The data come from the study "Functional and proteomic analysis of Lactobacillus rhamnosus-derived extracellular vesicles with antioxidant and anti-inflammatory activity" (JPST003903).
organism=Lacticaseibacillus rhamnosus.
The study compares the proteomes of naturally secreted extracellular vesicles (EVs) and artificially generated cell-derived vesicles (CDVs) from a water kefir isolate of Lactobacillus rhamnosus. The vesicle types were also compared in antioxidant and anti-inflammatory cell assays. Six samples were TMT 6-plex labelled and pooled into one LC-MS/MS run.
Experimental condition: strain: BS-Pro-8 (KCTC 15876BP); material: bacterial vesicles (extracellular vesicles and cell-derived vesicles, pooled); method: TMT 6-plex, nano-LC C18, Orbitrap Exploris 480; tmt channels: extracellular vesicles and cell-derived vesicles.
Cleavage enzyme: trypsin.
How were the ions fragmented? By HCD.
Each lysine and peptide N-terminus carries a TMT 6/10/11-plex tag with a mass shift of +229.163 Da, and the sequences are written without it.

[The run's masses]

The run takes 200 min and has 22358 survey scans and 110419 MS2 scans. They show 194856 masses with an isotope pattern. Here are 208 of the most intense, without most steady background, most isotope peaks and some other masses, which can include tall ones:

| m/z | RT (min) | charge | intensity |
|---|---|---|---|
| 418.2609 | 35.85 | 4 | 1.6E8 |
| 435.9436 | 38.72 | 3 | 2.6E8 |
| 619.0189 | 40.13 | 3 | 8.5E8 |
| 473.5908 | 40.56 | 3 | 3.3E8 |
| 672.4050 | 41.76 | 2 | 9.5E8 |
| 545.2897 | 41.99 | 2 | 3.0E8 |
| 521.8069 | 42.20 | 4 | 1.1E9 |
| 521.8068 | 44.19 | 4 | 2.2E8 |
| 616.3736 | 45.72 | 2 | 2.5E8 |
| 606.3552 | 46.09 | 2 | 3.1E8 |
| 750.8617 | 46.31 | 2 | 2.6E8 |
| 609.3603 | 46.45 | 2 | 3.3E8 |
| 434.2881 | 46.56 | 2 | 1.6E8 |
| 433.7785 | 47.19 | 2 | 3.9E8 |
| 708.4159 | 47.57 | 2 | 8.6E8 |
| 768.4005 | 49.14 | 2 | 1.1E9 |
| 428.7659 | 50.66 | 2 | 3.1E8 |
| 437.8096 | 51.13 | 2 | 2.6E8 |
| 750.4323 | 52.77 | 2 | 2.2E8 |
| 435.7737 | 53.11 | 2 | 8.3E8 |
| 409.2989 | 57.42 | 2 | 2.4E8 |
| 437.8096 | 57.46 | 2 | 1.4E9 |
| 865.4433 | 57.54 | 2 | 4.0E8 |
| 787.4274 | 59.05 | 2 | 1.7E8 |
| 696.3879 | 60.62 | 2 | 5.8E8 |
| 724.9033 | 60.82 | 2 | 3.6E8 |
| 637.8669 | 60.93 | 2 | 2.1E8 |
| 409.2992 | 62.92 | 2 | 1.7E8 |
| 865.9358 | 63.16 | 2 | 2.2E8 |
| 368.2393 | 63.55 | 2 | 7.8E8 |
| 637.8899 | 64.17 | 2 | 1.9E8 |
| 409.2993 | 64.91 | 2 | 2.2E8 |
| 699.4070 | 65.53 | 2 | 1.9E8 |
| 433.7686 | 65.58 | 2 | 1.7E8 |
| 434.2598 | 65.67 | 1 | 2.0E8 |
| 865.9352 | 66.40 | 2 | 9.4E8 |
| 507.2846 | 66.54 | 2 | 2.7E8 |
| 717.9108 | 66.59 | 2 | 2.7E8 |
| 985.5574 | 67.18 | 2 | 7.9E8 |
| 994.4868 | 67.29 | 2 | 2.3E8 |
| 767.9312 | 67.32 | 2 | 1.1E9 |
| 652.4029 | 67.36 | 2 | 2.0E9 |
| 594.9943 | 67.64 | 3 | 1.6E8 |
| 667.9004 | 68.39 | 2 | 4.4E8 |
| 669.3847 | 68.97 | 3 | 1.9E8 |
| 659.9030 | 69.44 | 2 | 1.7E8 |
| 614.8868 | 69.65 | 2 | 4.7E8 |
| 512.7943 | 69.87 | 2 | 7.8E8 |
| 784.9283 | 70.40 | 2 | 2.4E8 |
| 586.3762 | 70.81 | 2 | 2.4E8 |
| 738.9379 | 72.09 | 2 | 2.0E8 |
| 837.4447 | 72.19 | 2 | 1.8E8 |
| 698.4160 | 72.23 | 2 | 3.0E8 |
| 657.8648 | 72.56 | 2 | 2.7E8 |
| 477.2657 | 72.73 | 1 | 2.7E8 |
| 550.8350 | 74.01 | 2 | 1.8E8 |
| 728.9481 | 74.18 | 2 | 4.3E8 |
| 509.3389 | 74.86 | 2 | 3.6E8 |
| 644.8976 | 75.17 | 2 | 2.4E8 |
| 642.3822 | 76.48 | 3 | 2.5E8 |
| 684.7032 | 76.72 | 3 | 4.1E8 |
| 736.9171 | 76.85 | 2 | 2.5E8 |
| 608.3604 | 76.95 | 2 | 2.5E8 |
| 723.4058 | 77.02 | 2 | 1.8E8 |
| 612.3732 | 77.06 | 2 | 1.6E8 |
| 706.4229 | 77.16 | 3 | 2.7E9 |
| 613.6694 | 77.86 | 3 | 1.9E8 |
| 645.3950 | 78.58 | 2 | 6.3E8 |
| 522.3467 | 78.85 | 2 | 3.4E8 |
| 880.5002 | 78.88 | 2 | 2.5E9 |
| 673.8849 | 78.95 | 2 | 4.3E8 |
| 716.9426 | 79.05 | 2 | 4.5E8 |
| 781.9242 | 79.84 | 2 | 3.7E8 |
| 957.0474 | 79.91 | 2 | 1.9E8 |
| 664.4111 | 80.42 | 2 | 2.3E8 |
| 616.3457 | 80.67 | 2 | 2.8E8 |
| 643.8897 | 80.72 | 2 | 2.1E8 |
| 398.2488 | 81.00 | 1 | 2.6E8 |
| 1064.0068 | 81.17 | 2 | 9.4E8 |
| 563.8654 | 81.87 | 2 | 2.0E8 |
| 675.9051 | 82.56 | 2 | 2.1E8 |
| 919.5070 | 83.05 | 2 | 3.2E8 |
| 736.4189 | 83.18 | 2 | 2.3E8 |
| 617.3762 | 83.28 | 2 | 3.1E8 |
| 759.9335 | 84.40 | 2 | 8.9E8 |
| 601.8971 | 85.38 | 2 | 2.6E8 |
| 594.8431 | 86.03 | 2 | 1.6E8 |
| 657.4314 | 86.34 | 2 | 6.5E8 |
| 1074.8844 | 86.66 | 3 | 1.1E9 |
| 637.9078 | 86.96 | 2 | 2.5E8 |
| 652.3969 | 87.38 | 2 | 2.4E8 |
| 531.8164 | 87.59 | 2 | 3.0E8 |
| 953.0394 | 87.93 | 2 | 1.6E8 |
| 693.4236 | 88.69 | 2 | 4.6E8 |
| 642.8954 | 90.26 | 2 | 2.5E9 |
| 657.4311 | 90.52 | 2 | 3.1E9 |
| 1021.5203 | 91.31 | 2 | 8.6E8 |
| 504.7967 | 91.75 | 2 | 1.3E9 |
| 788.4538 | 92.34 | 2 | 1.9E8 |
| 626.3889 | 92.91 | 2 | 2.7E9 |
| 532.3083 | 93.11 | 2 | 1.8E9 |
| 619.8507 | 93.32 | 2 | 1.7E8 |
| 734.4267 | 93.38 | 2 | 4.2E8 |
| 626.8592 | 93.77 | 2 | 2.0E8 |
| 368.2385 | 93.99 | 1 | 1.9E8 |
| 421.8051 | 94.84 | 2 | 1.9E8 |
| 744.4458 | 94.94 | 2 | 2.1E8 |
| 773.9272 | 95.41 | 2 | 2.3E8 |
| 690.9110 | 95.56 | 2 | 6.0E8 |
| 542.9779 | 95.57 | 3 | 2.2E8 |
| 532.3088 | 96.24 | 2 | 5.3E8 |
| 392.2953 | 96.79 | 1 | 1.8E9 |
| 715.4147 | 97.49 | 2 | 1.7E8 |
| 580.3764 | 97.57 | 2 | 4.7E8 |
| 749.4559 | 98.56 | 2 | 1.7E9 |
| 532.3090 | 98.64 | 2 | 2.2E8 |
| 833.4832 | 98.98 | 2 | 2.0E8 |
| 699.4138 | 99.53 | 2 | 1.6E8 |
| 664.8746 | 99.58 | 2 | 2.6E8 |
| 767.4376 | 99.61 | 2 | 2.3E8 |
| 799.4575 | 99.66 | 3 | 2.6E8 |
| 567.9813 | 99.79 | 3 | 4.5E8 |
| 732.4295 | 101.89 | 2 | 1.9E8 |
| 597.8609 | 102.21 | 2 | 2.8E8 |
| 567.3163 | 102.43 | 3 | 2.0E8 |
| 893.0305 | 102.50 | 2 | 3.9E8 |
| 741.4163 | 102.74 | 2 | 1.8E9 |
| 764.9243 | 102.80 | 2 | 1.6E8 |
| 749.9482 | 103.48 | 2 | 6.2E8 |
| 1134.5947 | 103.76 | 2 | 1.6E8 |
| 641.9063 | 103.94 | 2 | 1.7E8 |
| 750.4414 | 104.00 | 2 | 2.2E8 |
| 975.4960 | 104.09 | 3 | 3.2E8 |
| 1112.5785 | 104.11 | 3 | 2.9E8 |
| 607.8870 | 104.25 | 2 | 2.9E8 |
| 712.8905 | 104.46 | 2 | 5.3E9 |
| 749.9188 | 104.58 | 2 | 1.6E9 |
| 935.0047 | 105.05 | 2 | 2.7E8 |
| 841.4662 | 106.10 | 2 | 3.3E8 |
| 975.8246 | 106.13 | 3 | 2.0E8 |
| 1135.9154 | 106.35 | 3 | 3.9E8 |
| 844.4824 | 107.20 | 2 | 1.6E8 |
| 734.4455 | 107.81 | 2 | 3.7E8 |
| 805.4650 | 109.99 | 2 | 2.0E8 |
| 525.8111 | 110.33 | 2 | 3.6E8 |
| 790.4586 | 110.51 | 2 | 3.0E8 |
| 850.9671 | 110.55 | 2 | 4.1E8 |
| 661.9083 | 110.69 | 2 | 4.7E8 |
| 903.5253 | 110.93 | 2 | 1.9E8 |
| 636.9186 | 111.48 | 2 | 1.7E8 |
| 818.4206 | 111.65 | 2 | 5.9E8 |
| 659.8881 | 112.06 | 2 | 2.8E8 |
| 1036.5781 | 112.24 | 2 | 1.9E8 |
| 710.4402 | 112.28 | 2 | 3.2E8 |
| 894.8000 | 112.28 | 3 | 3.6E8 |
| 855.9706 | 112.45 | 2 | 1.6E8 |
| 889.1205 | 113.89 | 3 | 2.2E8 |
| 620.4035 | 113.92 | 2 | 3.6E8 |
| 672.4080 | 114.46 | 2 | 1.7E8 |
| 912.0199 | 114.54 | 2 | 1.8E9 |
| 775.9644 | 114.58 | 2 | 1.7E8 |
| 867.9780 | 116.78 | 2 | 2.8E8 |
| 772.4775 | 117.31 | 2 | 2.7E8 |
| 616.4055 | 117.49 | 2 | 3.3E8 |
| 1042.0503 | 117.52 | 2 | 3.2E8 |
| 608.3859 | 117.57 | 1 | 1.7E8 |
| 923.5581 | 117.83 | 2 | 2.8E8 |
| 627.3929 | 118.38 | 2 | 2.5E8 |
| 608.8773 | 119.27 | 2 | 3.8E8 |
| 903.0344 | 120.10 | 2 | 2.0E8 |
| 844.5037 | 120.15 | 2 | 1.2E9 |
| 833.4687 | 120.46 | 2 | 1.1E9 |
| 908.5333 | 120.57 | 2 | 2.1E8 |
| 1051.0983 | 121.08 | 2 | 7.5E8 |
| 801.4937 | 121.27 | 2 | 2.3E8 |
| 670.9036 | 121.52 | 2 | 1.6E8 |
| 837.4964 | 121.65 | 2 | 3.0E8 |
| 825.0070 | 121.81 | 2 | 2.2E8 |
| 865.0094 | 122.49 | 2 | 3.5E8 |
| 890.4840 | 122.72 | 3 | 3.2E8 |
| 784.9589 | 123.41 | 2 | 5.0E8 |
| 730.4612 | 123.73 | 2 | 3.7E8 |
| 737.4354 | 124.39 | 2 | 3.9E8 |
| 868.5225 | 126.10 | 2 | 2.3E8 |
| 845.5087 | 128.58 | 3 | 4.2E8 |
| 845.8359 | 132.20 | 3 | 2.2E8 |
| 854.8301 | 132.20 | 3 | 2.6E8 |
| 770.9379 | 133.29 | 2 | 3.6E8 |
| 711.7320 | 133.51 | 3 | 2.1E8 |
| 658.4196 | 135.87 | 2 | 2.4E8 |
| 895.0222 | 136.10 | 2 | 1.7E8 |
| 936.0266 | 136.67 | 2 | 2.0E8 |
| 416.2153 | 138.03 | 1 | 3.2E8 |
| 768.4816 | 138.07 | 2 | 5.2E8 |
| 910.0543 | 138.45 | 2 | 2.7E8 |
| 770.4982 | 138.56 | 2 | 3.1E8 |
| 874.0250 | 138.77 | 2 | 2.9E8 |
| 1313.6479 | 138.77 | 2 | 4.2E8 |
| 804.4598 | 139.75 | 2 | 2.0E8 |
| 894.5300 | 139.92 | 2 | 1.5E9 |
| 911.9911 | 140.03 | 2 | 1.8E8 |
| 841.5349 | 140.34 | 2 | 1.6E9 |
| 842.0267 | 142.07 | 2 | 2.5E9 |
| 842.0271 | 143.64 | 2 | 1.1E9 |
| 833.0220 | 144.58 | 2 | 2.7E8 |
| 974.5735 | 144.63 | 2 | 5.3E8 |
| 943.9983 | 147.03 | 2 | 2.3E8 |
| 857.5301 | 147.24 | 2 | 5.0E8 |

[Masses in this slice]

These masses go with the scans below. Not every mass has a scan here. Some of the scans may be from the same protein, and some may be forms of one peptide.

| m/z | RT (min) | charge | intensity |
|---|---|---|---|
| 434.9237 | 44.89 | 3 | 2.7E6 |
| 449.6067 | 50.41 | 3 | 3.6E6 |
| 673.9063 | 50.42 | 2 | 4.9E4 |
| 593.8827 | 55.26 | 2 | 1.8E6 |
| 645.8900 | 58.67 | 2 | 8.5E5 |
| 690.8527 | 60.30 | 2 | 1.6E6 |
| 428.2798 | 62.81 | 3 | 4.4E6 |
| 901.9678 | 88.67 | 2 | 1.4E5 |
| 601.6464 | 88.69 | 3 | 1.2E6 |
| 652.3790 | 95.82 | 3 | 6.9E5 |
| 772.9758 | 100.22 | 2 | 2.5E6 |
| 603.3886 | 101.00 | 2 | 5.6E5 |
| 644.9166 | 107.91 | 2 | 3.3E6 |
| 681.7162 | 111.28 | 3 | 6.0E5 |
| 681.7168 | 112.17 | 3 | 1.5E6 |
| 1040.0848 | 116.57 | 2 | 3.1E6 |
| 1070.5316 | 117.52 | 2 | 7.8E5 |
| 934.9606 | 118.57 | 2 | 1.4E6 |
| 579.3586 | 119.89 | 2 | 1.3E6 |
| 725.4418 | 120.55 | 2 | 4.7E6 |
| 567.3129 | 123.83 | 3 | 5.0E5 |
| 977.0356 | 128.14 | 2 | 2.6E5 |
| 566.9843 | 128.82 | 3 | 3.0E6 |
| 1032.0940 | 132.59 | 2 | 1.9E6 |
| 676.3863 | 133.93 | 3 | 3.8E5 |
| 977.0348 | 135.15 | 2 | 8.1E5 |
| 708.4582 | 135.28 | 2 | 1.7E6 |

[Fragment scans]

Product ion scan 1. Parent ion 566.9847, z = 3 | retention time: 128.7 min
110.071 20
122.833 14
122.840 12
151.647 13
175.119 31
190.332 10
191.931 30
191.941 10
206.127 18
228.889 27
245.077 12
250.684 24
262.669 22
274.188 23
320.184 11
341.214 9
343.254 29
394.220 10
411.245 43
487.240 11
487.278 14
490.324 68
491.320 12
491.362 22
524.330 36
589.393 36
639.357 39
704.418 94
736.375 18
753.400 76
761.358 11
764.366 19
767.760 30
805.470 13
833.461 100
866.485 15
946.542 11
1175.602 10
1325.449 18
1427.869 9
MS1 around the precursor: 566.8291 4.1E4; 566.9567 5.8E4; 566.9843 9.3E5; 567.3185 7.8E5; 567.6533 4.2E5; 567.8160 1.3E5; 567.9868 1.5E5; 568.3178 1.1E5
Peaks accounted for: 175.119: y1 +R, 274.188: y2 +V, 411.245: y3 +H, 206.127: y3++, 524.330: y4 +L, 262.669: y4++, 639.357: y5 +D, 320.184: y5++, 753.400: y6 +N, 866.485: y7 +L, 343.254: b1 +L, 490.324: b2 +F, 589.393: b3 +V, 704.418: b4 +D, 833.461: b5 +E, 946.542: b6 +L, 394.220: y3-NH3, 736.375: y6-NH3, 805.470: a5, 245.077: int DE, 110.071: H immonium
Assignment: LFVDELNDLHVR
Reliability: 0.99
Source protein: Phosphate-specific transport system accessory protein PhoU (phoU, A0A2A5L6U2)

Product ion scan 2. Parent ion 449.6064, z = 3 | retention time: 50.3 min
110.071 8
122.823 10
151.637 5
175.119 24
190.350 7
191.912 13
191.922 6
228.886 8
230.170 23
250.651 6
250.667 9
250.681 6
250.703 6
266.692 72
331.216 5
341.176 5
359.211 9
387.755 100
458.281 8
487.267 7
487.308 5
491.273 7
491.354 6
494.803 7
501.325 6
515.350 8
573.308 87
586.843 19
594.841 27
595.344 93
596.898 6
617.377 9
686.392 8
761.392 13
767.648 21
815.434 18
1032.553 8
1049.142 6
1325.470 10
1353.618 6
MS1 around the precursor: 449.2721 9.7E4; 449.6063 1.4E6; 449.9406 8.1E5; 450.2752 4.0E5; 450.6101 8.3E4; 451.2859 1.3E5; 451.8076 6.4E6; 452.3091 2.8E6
Peaks accounted for: 175.119: y1 +R, 266.692: y2++ +K, 331.216: y3++ +E, 387.755: y4++ +L, 494.803: y6++ +VD, 359.211: b1 +E, 458.281: b2 +V, 573.308: b3 +D, 686.392: b4 +L, 815.434: b5 +E, 515.350: y2-NH3, 487.308: int EK, 230.170: cleaved tag
Assignment: EVDLEKR
Reliability: 0.95
Source protein: Phosphate-specific transport system accessory protein PhoU (phoU, A0A2A5L6U2)

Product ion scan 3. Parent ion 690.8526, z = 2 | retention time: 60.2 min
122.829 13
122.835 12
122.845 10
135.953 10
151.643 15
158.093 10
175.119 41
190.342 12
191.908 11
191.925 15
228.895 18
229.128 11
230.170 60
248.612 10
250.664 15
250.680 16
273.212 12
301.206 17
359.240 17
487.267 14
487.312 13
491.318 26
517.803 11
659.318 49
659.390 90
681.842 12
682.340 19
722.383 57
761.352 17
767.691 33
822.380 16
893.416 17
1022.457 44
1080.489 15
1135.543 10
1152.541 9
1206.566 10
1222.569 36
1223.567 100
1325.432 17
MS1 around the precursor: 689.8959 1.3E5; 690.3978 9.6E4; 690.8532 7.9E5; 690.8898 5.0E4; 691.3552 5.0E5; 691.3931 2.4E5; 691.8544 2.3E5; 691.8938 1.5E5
Peaks accounted for: 175.119: y1 +R, 359.240: y3 +IA, 722.383: y6 +YAE, 1080.489: y9 +NED, 301.206: b1 +A, 659.318: b4 +NED, 822.380: b5 +Y, 893.416: b6 +A, 1022.457: b7 +E, 1135.543: b8 +I, 1206.566: b9 +A, 158.093: y1-NH3, 229.128: y2-NH3, 273.212: a1, 681.842: precursor-H2O++, 682.340: precursor-NH3++, 230.170: cleaved tag
Assignment: ANEDYAEIAR
Reliability: 0.99
Source protein: Aldehyde-alcohol dehydrogenase (BWR10_03540, A0AAQ2N5M3)

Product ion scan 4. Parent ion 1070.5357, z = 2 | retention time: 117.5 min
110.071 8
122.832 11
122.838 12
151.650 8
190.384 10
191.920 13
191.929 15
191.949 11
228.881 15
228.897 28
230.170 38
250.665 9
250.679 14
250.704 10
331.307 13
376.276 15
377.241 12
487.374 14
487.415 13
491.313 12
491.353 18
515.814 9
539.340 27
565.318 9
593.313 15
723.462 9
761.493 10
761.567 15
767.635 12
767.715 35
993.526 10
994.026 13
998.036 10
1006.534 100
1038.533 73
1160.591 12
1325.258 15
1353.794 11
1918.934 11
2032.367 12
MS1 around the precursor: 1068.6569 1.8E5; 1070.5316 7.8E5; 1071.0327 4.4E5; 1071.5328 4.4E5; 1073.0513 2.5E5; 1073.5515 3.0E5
Peaks accounted for: 376.276: y1 +K, 539.340: y2 +Y, 723.462: y4 +AI, 377.241: b1 +F, 593.313: b3 +SE, 565.318: a3, 1038.533: precursor-CH4SO++, 230.170: cleaved tag
Assignment: FSEMGM[+15.9949]M[+15.9949]VNEAIYK
Reliability: 0.30
Alternative assignments: FSEM[+15.9949]GM[+15.9949]MVNEAIYK [0.30]; FSEM[+15.9949]GMM[+15.9949]VNEAIYK [0.25]
The fragments leave the site open.
Source protein: Phosphate-specific transport system accessory protein PhoU (phoU, A0A2A5L6U2)

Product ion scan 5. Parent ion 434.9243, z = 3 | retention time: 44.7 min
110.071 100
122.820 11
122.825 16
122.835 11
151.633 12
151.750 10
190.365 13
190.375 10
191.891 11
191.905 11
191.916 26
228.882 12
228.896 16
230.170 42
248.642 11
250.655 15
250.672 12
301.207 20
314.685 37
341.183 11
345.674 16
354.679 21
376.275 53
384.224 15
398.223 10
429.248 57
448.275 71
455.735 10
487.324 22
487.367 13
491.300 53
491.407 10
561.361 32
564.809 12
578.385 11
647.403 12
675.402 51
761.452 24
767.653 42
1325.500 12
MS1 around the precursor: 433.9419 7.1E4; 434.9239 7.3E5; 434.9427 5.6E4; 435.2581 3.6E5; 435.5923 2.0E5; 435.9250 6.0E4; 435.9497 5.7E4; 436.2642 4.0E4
Peaks accounted for: 376.275: y1 +K, 491.300: y2 +D, 314.685: y3++ +H, 301.207: b1 +A, 448.275: b2 +F, 561.361: b3 +I, 675.402: b4 +N, 398.223: b5-NH3++, 455.735: b6-NH3++, 647.403: a4, 429.248: precursor-NH3+++, 110.071: H immonium, 230.170: cleaved tag
Assignment: AFINHDK
Reliability: 0.99
Source protein: Phosphate-specific transport system accessory protein PhoU (phoU, A0A2A5L6U2)

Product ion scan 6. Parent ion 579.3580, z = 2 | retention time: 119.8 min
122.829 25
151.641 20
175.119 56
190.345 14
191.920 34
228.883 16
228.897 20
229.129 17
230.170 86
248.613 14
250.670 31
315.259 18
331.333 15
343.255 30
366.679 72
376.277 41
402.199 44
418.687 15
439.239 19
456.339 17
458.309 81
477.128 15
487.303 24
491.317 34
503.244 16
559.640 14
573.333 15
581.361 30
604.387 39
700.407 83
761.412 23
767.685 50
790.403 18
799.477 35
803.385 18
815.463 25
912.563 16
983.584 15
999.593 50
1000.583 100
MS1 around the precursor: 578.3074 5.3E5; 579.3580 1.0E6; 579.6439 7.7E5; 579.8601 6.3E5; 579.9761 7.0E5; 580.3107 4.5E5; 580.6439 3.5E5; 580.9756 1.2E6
Peaks accounted for: 175.119: y1 +R, 458.309: y4 +VLA, 573.333: y5 +D, 815.463: y7 +IE, 343.255: b1 +I, 456.339: b2 +I, 700.407: b4 +ED, 799.477: b5 +V, 912.563: b6 +L, 229.129: y2-NH3, 315.259: a1, 230.170: cleaved tag
Assignment: IIEDVLAR
Reliability: 0.99
Source protein: Aldehyde-alcohol dehydrogenase (BWR10_03540, A0AAQ2N5M3)

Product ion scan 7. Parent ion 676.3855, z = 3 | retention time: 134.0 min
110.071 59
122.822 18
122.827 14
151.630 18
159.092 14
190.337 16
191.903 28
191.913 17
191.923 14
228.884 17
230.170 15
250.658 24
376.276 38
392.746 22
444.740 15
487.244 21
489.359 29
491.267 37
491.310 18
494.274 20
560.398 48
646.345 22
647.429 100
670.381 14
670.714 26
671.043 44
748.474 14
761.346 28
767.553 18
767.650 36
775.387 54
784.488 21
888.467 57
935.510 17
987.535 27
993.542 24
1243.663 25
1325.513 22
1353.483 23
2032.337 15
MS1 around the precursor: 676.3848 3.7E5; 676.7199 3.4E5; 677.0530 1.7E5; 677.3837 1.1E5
Peaks accounted for: 376.276: y1 +K, 489.359: y2 +L, 560.398: y3 +A, 647.429: y4 +S, 784.488: y5 +H, 392.746: y5++, 646.345: b4, 775.387: b5 +E, 888.467: b6 +L, 987.535: b7 +V, 1243.663: b10 +ANA, 670.381: precursor-H2O+++, 670.714: precursor-NH3+++, 110.071: H immonium, 230.170: cleaved tag, 671.043: precursor-NH3+++ 13C
Assignment: GMIDELVANAHSALK
Reliability: 0.99
Source protein: Aldehyde-alcohol dehydrogenase (BWR10_03540, A0AAQ2N5M3)

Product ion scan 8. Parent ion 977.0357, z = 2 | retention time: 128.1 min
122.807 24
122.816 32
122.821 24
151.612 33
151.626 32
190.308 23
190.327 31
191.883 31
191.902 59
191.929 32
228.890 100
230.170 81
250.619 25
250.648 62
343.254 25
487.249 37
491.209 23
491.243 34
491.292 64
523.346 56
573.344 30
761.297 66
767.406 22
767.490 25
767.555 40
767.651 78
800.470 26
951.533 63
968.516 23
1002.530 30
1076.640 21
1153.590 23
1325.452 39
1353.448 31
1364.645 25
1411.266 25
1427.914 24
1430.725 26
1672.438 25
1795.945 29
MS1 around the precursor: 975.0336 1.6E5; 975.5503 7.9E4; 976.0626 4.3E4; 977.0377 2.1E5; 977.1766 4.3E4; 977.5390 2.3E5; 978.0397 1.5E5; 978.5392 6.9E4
Peaks accounted for: 523.346: y2 +KF, 767.406: y4 +ED, 951.533: y6 +AI, 1153.590: y8 +SN[+0.9840], 343.254: b1 +I, 573.344: b3 +TE, 800.470: b5 +LN, 1002.530: b7 +SN[+0.9840], 1430.725: b11, 968.516: precursor-NH3++, 230.170: cleaved tag
Assignment: ITELNSN[+0.9840]AIEDKF
Reliability: 0.99
Source protein: Phosphate-specific transport system accessory protein PhoU (phoU, A0A2A5L6U2)

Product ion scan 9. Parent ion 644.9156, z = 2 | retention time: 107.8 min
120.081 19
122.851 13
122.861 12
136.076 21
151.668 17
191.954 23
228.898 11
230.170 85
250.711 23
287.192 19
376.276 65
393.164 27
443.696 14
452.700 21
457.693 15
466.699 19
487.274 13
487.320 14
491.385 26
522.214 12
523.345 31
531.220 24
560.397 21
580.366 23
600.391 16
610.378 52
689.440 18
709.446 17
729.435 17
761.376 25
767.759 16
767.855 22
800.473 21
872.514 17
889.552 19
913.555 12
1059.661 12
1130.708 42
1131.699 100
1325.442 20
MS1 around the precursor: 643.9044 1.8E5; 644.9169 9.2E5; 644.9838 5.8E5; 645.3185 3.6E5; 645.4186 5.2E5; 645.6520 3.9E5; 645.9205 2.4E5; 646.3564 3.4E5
Peaks accounted for: 376.276: y1 +K, 560.397: y3 +AI, 689.440: y4 +E, 889.552: y6 +SL, 287.192: b1 +G, 600.391: b4 +LSL, 729.435: b5 +E, 800.473: b6 +A, 913.555: b7 +I, 230.170: cleaved tag
Assignment: GLSLEAIK
Reliability: 0.99
Source protein: Aldehyde-alcohol dehydrogenase (BWR10_03540, A0AAQ2N5M3)

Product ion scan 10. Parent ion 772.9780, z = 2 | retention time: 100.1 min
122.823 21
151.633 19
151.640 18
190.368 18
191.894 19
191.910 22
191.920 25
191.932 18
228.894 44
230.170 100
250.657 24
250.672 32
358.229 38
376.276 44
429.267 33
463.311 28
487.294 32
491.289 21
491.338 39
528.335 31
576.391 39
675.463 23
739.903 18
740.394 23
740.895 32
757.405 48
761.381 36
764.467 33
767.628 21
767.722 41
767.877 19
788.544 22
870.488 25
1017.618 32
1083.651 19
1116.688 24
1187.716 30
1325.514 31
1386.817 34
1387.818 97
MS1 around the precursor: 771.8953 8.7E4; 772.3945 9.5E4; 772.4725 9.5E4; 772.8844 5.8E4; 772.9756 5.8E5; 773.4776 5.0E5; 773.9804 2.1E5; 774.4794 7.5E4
Peaks accounted for: 376.276: y1 +K, 463.311: y2 +S, 576.391: y3 +L, 675.463: y4 +V, 788.544: y5 +L, 1017.618: y7 +ND, 1116.688: y8 +V, 1187.716: y9 +A, 358.229: b1 +Q, 429.267: b2 +A, 528.335: b3 +V, 757.405: b5 +ND, 870.488: b6 +L, 764.467: precursor-NH3++, 230.170: cleaved tag
Assignment: QAVNDLVLSK
Reliability: 0.99
Source protein: Aldehyde-alcohol dehydrogenase (BWR10_03540, A0AAQ2N5M3)

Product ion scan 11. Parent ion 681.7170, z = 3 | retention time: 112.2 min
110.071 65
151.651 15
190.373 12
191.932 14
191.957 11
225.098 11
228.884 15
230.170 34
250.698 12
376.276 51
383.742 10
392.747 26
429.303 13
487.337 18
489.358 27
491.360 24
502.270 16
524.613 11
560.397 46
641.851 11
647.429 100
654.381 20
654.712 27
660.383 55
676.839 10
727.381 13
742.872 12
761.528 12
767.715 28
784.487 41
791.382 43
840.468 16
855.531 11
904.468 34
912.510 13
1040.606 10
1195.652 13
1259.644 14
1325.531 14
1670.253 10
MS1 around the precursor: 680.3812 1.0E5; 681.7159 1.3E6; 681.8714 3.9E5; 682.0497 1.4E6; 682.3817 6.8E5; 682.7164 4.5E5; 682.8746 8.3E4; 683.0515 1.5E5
Relative to scan 7, this peptide measures about 15.99 Da heavier. The peaks in common include scan 7's y1, y2, y3, y4, y5 and y5++. Moved by the same mass: scan 7's b5 to 791.382, b6 to 904.468, b10 to 1259.644.
Peaks accounted for: 376.276: y1 +K, 489.358: y2 +L, 560.397: y3 +A, 647.429: y4 +S, 784.487: y5 +H, 392.747: y5++, 855.531: y6 +A, 1040.606: y8 +AN, 791.382: b5, 904.468: b6 +L, 1259.644: b10, 383.742: y5-H2O++, 727.381: b5-CH4SO, 840.468: b6-CH4SO, 1195.652: b10-CH4SO, 660.383: precursor-CH4SO+++, 225.098: int HS, 110.071: H immonium, 230.170: cleaved tag
Assignment: GM[+15.9949]IDELVANAHSALK
Reliability: 0.99
Source protein: Aldehyde-alcohol dehydrogenase (BWR10_03540, A0AAQ2N5M3)

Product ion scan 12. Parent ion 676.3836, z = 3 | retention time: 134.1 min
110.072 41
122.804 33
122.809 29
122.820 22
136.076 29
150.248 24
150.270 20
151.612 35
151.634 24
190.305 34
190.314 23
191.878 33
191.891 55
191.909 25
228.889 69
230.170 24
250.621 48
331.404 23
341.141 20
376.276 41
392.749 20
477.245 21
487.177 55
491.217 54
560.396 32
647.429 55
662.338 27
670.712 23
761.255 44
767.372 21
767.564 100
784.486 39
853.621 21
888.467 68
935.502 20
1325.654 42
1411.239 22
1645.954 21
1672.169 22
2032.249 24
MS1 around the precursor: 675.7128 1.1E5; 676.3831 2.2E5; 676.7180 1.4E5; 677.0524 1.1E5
Same precursor as scan 7 and at about the same time. Recurring here: that scan's b6, y1, y3, y4, y5 and y5++.
Peaks accounted for: 376.276: y1 +K, 560.396: y3 +AL, 647.429: y4 +S, 784.486: y5 +H, 392.749: y5++, 888.467: b6, 670.712: precursor-NH3+++, 110.072: H immonium, 230.170: cleaved tag
Assignment: GMIDELVANAHSALK
Reliability: 0.90
Source protein: Aldehyde-alcohol dehydrogenase (BWR10_03540, A0AAQ2N5M3)

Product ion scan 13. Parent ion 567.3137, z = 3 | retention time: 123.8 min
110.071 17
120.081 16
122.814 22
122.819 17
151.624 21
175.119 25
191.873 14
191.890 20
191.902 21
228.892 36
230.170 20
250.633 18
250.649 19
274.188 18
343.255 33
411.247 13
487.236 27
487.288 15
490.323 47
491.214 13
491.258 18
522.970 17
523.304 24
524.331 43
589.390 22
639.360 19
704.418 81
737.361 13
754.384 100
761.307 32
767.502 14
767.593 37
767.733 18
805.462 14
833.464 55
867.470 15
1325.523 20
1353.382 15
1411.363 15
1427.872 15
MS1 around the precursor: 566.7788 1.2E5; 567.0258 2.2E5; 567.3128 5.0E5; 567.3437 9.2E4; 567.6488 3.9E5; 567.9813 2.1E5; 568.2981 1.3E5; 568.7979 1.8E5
Against scan 1, the neutral mass is about 0.99 Da heavier. Recurring here: that scan's b3, b4, b5, y1, y2, y3, y4 and y5. Shifted by that mass: scan 1's y6 to 754.384, y7 to 867.470.
Peaks accounted for: 175.119: y1 +R, 274.188: y2 +V, 411.247: y3 +H, 524.331: y4 +L, 639.360: y5 +D, 754.384: y6 +N[+0.9840], 867.470: y7 +L, 343.255: b1 +L, 490.323: b2 +F, 589.390: b3 +V, 704.418: b4 +D, 833.464: b5 +E, 737.361: y6-NH3, 805.462: a5, 491.214: int FVDE, 110.071: H immonium, 120.081: F immonium, 230.170: cleaved tag
Assignment: LFVDELN[+0.9840]DLHVR
Reliability: 0.90
Source protein: Phosphate-specific transport system accessory protein PhoU (phoU, A0A2A5L6U2)

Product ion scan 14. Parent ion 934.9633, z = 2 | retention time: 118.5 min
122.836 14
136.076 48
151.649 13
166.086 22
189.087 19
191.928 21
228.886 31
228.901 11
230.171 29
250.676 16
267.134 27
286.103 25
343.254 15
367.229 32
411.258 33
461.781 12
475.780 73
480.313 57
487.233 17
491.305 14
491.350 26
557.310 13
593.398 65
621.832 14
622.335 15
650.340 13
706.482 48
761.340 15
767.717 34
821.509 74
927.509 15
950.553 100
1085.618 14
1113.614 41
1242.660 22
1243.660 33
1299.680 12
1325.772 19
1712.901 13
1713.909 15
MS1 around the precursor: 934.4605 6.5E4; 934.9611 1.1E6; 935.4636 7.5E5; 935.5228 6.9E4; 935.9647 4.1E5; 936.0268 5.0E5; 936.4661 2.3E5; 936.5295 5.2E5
Peaks accounted for: 166.086: y1 +F, 267.134: y2 +T, 367.229: b1 +H, 480.313: b2 +I, 593.398: b3 +I, 706.482: b4 +L, 821.509: b5 +D, 950.553: b6 +E, 1113.614: b7 +Y, 557.310: b7++, 1242.660: b8 +E, 621.832: b8++, 1299.680: b9 +G, 650.340: b9++, 1085.618: a7, 189.087: int ST, 136.076: Y immonium, 230.171: cleaved tag, 622.335: b8++ 13C, 1243.660: b8 13C
Assignment: HIILDEYEGTDSTF
Reliability: 0.99
Source protein: Aldehyde-alcohol dehydrogenase (BWR10_03540, A0AAQ2N5M3)

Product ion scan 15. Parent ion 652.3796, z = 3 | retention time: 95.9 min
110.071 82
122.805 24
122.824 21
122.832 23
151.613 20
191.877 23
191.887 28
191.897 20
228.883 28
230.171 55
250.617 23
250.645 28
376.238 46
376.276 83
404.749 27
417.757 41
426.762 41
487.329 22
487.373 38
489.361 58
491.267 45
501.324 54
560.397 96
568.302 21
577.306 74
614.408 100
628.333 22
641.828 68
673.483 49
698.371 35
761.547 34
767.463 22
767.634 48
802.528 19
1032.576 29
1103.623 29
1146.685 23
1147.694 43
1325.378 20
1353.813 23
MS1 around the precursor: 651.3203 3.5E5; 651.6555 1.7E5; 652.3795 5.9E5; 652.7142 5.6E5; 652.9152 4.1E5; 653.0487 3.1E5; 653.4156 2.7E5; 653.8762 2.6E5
Peaks accounted for: 376.276: y1 +K, 489.361: y2 +L, 560.397: y3 +A, 673.483: y4 +L, 802.528: y5 +E, 1032.576: y7 +DD, 1103.623: y8 +A, 501.324: b3 +TAV, 614.408: b4 +I, 376.238: b5++ +H, 426.762: b6++ +T, 577.306: b9++ +ADD, 641.828: b10++ +E, 698.371: b11++ +L, 417.757: b6-H2O++, 568.302: b9-H2O++, 110.071: H immonium, 230.171: cleaved tag
Assignment: TAVIHTADDELALK
Reliability: 0.99
Source protein: Aldehyde-alcohol dehydrogenase (BWR10_03540, A0AAQ2N5M3)

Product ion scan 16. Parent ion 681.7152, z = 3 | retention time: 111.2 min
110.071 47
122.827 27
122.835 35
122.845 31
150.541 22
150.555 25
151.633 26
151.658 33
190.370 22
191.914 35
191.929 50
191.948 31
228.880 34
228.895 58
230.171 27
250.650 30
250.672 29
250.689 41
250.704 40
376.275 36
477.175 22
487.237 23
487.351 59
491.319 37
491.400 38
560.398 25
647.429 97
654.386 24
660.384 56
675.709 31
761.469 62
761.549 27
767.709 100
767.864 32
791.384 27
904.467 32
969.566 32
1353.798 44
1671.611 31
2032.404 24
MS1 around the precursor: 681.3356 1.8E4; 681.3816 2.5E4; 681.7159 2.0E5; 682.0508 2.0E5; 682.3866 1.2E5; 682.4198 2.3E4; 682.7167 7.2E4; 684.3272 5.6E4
Same precursor as scan 11. The peaks in common include that scan's b5, b6, y1, y3 and y4.
Peaks accounted for: 376.275: y1 +K, 560.398: y3 +AL, 647.429: y4 +S, 969.566: y7 +NAH, 791.384: b5, 904.467: b6 +L, 660.384: precursor-CH4SO+++, 675.709: precursor-H2O+++, 110.071: H immonium, 230.171: cleaved tag
Assignment: GM[+15.9949]IDELVANAHSALK
Reliability: 0.90
Source protein: Aldehyde-alcohol dehydrogenase (BWR10_03540, A0AAQ2N5M3)

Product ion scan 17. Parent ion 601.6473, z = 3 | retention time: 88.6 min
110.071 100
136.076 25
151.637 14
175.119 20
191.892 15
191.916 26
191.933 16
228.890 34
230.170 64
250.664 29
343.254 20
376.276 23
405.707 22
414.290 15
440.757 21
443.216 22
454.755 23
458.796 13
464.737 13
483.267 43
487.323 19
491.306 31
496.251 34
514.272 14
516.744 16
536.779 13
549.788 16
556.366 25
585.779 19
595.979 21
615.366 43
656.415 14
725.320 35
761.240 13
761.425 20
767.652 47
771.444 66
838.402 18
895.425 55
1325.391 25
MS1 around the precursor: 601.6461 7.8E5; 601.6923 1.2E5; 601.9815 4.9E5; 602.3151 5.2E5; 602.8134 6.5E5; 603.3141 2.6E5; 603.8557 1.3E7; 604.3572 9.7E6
Peaks accounted for: 175.119: y1 +R, 496.251: y4 +FSS, 725.320: y6 +ND, 838.402: y7 +I, 895.425: y8 +G, 516.744: y9++ +H, 343.254: b1 +I, 414.290: b2 +A, 656.415: b4 +LE, 771.444: b5 +D, 454.755: b6++ +H, 483.267: b7++ +G, 110.071: H immonium, 230.170: cleaved tag
Assignment: IALEDHGINDFSSR
Reliability: 0.99
Source protein: Phosphate-specific transport system accessory protein PhoU (phoU, A0A2A5L6U2)

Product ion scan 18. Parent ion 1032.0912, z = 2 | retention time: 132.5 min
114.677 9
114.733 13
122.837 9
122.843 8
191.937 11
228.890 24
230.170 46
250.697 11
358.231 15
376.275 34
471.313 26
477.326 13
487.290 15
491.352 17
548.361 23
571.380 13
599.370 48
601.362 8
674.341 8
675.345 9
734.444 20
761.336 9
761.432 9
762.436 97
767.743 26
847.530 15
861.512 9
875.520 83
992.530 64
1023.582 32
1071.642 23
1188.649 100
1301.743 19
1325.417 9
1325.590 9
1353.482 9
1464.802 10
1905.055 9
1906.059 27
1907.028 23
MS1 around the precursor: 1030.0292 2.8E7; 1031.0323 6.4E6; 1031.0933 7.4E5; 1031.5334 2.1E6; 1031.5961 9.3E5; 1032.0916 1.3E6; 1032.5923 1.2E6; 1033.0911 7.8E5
Peaks accounted for: 376.275: y1 +K, 477.326: y2 +T, 548.361: y3 +A, 992.530: y7, 1188.649: y9 +PV, 1301.743: y10 +I, 1464.802: y11 +Y, 358.231: b2 +GA, 471.313: b3 +L, 599.370: b4 +Q, 762.436: b5 +Y, 875.520: b6 +I, 1071.642: b8 +PV, 571.380: a4, 734.444: a5, 847.530: a6, 1023.582: precursor-NH3++, 230.170: cleaved tag
Assignment: GALQYIPVPSMEATK
Reliability: 0.99
Source protein: Aldehyde-alcohol dehydrogenase (BWR10_03540, A0AAQ2N5M3)

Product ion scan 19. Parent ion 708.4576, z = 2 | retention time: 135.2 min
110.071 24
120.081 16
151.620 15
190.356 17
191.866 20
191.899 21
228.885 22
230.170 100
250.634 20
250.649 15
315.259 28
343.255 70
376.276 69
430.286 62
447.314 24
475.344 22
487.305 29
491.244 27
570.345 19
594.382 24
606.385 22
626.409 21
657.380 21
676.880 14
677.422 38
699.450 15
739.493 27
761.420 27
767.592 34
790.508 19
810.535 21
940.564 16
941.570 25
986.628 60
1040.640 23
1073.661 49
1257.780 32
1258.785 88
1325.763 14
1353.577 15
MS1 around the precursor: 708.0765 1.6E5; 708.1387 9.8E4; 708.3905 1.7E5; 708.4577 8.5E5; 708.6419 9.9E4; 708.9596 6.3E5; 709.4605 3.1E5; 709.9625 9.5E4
Peaks accounted for: 376.276: y1 +K, 475.344: y2 +V, 606.385: y3 +M, 677.422: y4 +A, 790.508: y5 +L, 986.628: y7 +PV, 1073.661: y8 +S, 343.255: b1 +L, 430.286: b2 +S, 626.409: b4 +PV, 739.493: b5 +L, 810.535: b6 +A, 941.570: b7 +M, 1040.640: b8 +V, 315.259: a1, 699.450: precursor-H2O++, 230.170: cleaved tag
Assignment: LSPVLAMVK
Reliability: 0.99
Source protein: Aldehyde-alcohol dehydrogenase (BWR10_03540, A0AAQ2N5M3)

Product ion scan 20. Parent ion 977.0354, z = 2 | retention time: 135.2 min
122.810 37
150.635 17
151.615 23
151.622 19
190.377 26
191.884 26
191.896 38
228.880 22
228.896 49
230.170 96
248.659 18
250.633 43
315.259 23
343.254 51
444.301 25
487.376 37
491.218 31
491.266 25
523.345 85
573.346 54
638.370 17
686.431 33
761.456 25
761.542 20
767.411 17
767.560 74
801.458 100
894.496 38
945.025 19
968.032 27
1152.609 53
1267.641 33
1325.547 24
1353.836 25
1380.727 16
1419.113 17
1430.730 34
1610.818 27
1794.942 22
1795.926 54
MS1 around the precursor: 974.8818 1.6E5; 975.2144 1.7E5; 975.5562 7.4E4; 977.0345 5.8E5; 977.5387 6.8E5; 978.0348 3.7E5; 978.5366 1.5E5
The same precursor as scan 8, but 7 min later. A modification may sit on another residue here, which would move the fragments between the two sites. Shared peaks include scan 8's b1, b3, b11, y2 and y4.
Peaks accounted for: 523.345: y2 +KF, 638.370: y3 +D, 767.411: y4 +E, 1152.609: y8, 1267.641: y9 +N[+0.9840], 1380.727: y10 +L, 1610.818: y12 +TE, 343.254: b1 +I, 444.301: b2 +T, 573.346: b3 +E, 686.431: b4 +L, 801.458: b5 +N[+0.9840], 1430.730: b11, 894.496: b12++ +K, 315.259: a1, 968.032: precursor-H2O++, 230.170: cleaved tag
Assignment: ITELN[+0.9840]SNAIEDKF
Reliability: 0.99
Source protein: Phosphate-specific transport system accessory protein PhoU (phoU, A0A2A5L6U2)

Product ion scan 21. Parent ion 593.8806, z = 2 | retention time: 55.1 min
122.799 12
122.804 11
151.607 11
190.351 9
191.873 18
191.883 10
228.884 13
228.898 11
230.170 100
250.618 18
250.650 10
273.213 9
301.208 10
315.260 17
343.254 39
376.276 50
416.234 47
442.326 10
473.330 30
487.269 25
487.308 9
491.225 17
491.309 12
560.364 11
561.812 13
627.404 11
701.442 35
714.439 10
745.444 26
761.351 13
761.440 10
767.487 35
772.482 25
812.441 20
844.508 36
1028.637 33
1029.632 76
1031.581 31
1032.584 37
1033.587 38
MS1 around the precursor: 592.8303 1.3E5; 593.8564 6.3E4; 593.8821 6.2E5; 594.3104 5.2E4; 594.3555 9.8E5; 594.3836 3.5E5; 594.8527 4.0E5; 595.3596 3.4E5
Peaks accounted for: 376.276: y1 +K, 473.330: y2 +P, 560.364: y3 +S, 745.444: y5 +GQ, 844.508: y6 +V, 343.254: b1 +I, 442.326: b2 +V, 627.404: b4 +GQ, 714.439: b5 +S, 315.260: a1, 230.170: cleaved tag
Assignment: IVGQSPK
Reliability: 0.99
Source protein: Aldehyde-alcohol dehydrogenase (BWR10_03540, A0AAQ2N5M3)

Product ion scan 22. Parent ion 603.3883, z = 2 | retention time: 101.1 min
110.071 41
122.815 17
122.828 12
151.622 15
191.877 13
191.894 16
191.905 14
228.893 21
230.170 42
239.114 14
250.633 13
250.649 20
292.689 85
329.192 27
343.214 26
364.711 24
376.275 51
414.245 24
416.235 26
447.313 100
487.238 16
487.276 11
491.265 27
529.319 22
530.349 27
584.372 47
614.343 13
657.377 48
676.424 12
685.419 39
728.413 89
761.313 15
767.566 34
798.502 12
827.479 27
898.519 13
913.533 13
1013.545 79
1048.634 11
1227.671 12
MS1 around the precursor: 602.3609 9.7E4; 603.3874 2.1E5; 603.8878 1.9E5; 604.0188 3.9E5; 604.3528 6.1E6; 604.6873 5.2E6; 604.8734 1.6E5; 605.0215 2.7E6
Peaks accounted for: -
Assignment: unassigned
Some peaks fit a peptide that may have been co-isolated: ADIQAVADITHAK, charge 3, m/z 604.35; its peaks: 376.275: y1, 416.235: b2, 447.313: y2, 529.319: b3, 584.372: y3, 657.377: b4, 685.419: y4, 728.413: b5, 798.502: y5, 827.479: b6, 898.519: b7, 913.533: y6, 1013.545: b8, 1227.671: b10

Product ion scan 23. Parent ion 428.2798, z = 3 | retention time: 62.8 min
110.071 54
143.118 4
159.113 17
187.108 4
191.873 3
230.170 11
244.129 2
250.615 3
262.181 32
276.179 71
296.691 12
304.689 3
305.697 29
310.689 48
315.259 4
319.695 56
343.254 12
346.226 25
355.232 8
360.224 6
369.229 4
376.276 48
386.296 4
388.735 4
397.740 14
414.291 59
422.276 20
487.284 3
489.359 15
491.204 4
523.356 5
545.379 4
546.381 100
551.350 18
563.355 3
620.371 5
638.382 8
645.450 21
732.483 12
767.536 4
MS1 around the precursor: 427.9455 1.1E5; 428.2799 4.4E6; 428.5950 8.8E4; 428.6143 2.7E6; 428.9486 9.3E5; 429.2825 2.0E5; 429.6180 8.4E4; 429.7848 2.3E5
Peaks accounted for: 376.276: y1 +K, 489.359: y2 +I, 546.381: y3 +G, 645.450: y4 +V, 732.483: y5 +S, 343.254: b1 +L, 414.291: b2 +A, 551.350: b3 +H, 276.179: b3++, 638.382: b4 +S, 319.695: b4++, 369.229: b5++ +V, 397.740: b6++ +G, 620.371: b4-H2O, 310.689: b4-H2O++, 360.224: b5-H2O++, 388.735: b6-H2O++, 315.259: a1, 386.296: a2, 523.356: a3, 422.276: precursor-H2O+++, 159.113: int SV-CO, 187.108: int SV, 244.129: int SVG, 110.071: H immonium, 230.170: cleaved tag
Assignment: LAHSVGIK
Reliability: 0.99
Source protein: Aldehyde-alcohol dehydrogenase (BWR10_03540, A0AAQ2N5M3)

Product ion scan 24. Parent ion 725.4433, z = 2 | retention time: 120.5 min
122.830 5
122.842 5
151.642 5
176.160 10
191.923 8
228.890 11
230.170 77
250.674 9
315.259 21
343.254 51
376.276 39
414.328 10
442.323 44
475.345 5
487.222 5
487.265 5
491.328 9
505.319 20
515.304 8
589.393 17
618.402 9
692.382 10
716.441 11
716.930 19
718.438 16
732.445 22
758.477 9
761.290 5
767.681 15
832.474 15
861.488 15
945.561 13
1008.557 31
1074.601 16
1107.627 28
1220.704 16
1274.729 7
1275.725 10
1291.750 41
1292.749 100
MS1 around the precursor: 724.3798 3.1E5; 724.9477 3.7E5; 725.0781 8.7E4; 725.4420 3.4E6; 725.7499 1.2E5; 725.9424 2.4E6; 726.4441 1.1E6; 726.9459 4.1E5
Peaks accounted for: 376.276: y1 +K, 505.319: y2 +E, 618.402: y3 +L, 732.445: y4 +N, 861.488: y5 +E, 1008.557: y6 +F, 1107.627: y7 +V, 343.254: b1 +L, 442.323: b2 +V, 589.393: b3 +F, 718.438: b4 +E, 832.474: b5 +N, 945.561: b6 +L, 1074.601: b7 +E, 315.259: a1, 414.328: a2, 716.441: precursor-H2O++, 716.930: precursor-NH3++, 230.170: cleaved tag
Assignment: LVFENLEK
Reliability: 0.99
Source protein: Aldehyde-alcohol dehydrogenase (BWR10_03540, A0AAQ2N5M3)

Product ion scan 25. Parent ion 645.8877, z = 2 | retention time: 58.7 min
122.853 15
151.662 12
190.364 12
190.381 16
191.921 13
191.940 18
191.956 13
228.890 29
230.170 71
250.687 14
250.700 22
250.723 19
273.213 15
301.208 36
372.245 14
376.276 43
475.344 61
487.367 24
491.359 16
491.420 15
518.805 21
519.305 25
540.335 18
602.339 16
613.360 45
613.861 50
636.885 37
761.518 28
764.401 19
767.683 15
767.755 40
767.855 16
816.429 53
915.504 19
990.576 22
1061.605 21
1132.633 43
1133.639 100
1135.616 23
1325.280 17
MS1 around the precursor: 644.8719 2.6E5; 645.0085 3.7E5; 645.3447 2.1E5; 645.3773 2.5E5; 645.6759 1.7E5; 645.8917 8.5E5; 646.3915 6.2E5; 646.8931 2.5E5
Peaks accounted for: 376.276: y1 +K, 475.344: y2 +V, 990.576: y7, 301.208: b1 +A, 372.245: b2 +A, 602.339: b4 +TE, 816.429: b6 +VD, 915.504: b7 +V, 273.213: a1, 636.885: precursor-H2O++, 230.170: cleaved tag
Assignment: AATEVDVK
Reliability: 0.99
Source protein: Aldehyde-alcohol dehydrogenase (BWR10_03540, A0AAQ2N5M3)

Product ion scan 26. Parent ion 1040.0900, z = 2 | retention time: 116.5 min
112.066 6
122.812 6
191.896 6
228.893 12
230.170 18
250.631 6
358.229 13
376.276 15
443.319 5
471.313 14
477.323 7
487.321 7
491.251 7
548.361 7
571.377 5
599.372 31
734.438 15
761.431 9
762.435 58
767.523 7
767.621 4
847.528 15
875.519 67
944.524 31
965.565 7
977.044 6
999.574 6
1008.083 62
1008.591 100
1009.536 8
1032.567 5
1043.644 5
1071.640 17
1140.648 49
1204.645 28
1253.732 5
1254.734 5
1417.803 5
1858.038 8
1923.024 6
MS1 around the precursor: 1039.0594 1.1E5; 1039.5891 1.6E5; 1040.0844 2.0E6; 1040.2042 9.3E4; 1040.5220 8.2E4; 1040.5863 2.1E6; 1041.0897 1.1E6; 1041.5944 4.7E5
Relative to scan 18, the neutral mass is about 16.00 Da heavier. Recurring here: scan 18's b3, b4, b5, b6, b8, y1, y2 and y3. Shifted by that mass: scan 18's y9 to 1204.645.
Peaks accounted for: 376.276: y1 +K, 477.323: y2 +T, 548.361: y3 +A, 1204.645: y9, 358.229: b2 +GA, 471.313: b3 +L, 599.372: b4 +Q, 762.435: b5 +Y, 875.519: b6 +I, 1071.640: b8 +PV, 944.524: y7-CH4SO, 1140.648: y9-CH4SO, 1253.732: y10-CH4SO, 443.319: a3, 571.377: a4, 734.438: a5, 847.528: a6, 1043.644: a8, 1008.083: precursor-CH4SO++, 230.170: cleaved tag, 1008.591: precursor-CH4SO++ 13C, 1254.734: y10-CH4SO 13C
Assignment: GALQYIPVPSM[+15.9949]EATK
Reliability: 0.90
Source protein: Aldehyde-alcohol dehydrogenase (BWR10_03540, A0AAQ2N5M3)

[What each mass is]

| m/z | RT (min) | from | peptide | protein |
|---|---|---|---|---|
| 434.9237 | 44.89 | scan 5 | AFINHDK | phoU |
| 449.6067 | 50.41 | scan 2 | EVDLEKR | phoU |
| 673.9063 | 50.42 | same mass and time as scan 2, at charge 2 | EVDLEKR | phoU |
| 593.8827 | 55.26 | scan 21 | IVGQSPK | Aldehyde-alcohol dehydrogenase (A0AAQ2N5M3) |
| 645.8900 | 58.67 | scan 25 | AATEVDVK | Aldehyde-alcohol dehydrogenase (A0AAQ2N5M3) |
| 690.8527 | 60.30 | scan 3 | ANEDYAEIAR | Aldehyde-alcohol dehydrogenase (A0AAQ2N5M3) |
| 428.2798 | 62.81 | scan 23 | LAHSVGIK | Aldehyde-alcohol dehydrogenase (A0AAQ2N5M3) |
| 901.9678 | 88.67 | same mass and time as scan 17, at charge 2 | IALEDHGINDFSSR | phoU |
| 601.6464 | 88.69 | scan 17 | IALEDHGINDFSSR | phoU |
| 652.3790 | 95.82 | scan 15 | TAVIHTADDELALK | Aldehyde-alcohol dehydrogenase (A0AAQ2N5M3) |
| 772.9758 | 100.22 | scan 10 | QAVNDLVLSK | Aldehyde-alcohol dehydrogenase (A0AAQ2N5M3) |
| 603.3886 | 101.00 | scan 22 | unknown | - |
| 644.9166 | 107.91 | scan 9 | GLSLEAIK | Aldehyde-alcohol dehydrogenase (A0AAQ2N5M3) |
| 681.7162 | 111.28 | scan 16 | GM[+15.9949]IDELVANAHSALK | Aldehyde-alcohol dehydrogenase (A0AAQ2N5M3) |
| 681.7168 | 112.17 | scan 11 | GM[+15.9949]IDELVANAHSALK | Aldehyde-alcohol dehydrogenase (A0AAQ2N5M3) |
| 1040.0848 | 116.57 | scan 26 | GALQYIPVPSM[+15.9949]EATK | Aldehyde-alcohol dehydrogenase (A0AAQ2N5M3) |
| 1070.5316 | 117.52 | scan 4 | FSEMGM[+15.9949]M[+15.9949]VNEAIYK (site uncertain) | phoU |
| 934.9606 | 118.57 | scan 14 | HIILDEYEGTDSTF | Aldehyde-alcohol dehydrogenase (A0AAQ2N5M3) |
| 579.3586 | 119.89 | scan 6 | IIEDVLAR | Aldehyde-alcohol dehydrogenase (A0AAQ2N5M3) |
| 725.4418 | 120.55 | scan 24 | LVFENLEK | Aldehyde-alcohol dehydrogenase (A0AAQ2N5M3) |
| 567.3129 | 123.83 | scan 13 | LFVDELN[+0.9840]DLHVR | phoU |
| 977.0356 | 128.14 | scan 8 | ITELNSN[+0.9840]AIEDKF | phoU |
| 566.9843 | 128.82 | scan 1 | LFVDELNDLHVR | phoU |
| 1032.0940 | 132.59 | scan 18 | GALQYIPVPSMEATK | Aldehyde-alcohol dehydrogenase (A0AAQ2N5M3) |
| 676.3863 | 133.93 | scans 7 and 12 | GMIDELVANAHSALK | Aldehyde-alcohol dehydrogenase (A0AAQ2N5M3) |
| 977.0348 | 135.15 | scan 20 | ITELN[+0.9840]SNAIEDKF | phoU |
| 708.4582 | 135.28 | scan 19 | LSPVLAMVK | Aldehyde-alcohol dehydrogenase (A0AAQ2N5M3) |

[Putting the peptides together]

- Scans 1, 2, 4, 5, 8, 13, 17 and 20: 6 peptides of Phosphate-specific transport system accessory protein PhoU (phoU, A0A2A5L6U2). These scans cover residues 4-29, 33-39, 56-62, 149-162 and 213-225 of its 225 residues.
- Scans 3, 6, 7, 9, 10, 11, 12, 14, 15, 16, 18, 19, 21, 23, 24, 25 and 26: 13 peptides of Aldehyde-alcohol dehydrogenase (BWR10_03540, A0AAQ2N5M3). These scans cover residues 8-30, 174-188, 238-247, 307-313, 348-356, 379-392, 502-509, 678-693, 772-781, 804-811 and 855-868 of its 868 residues.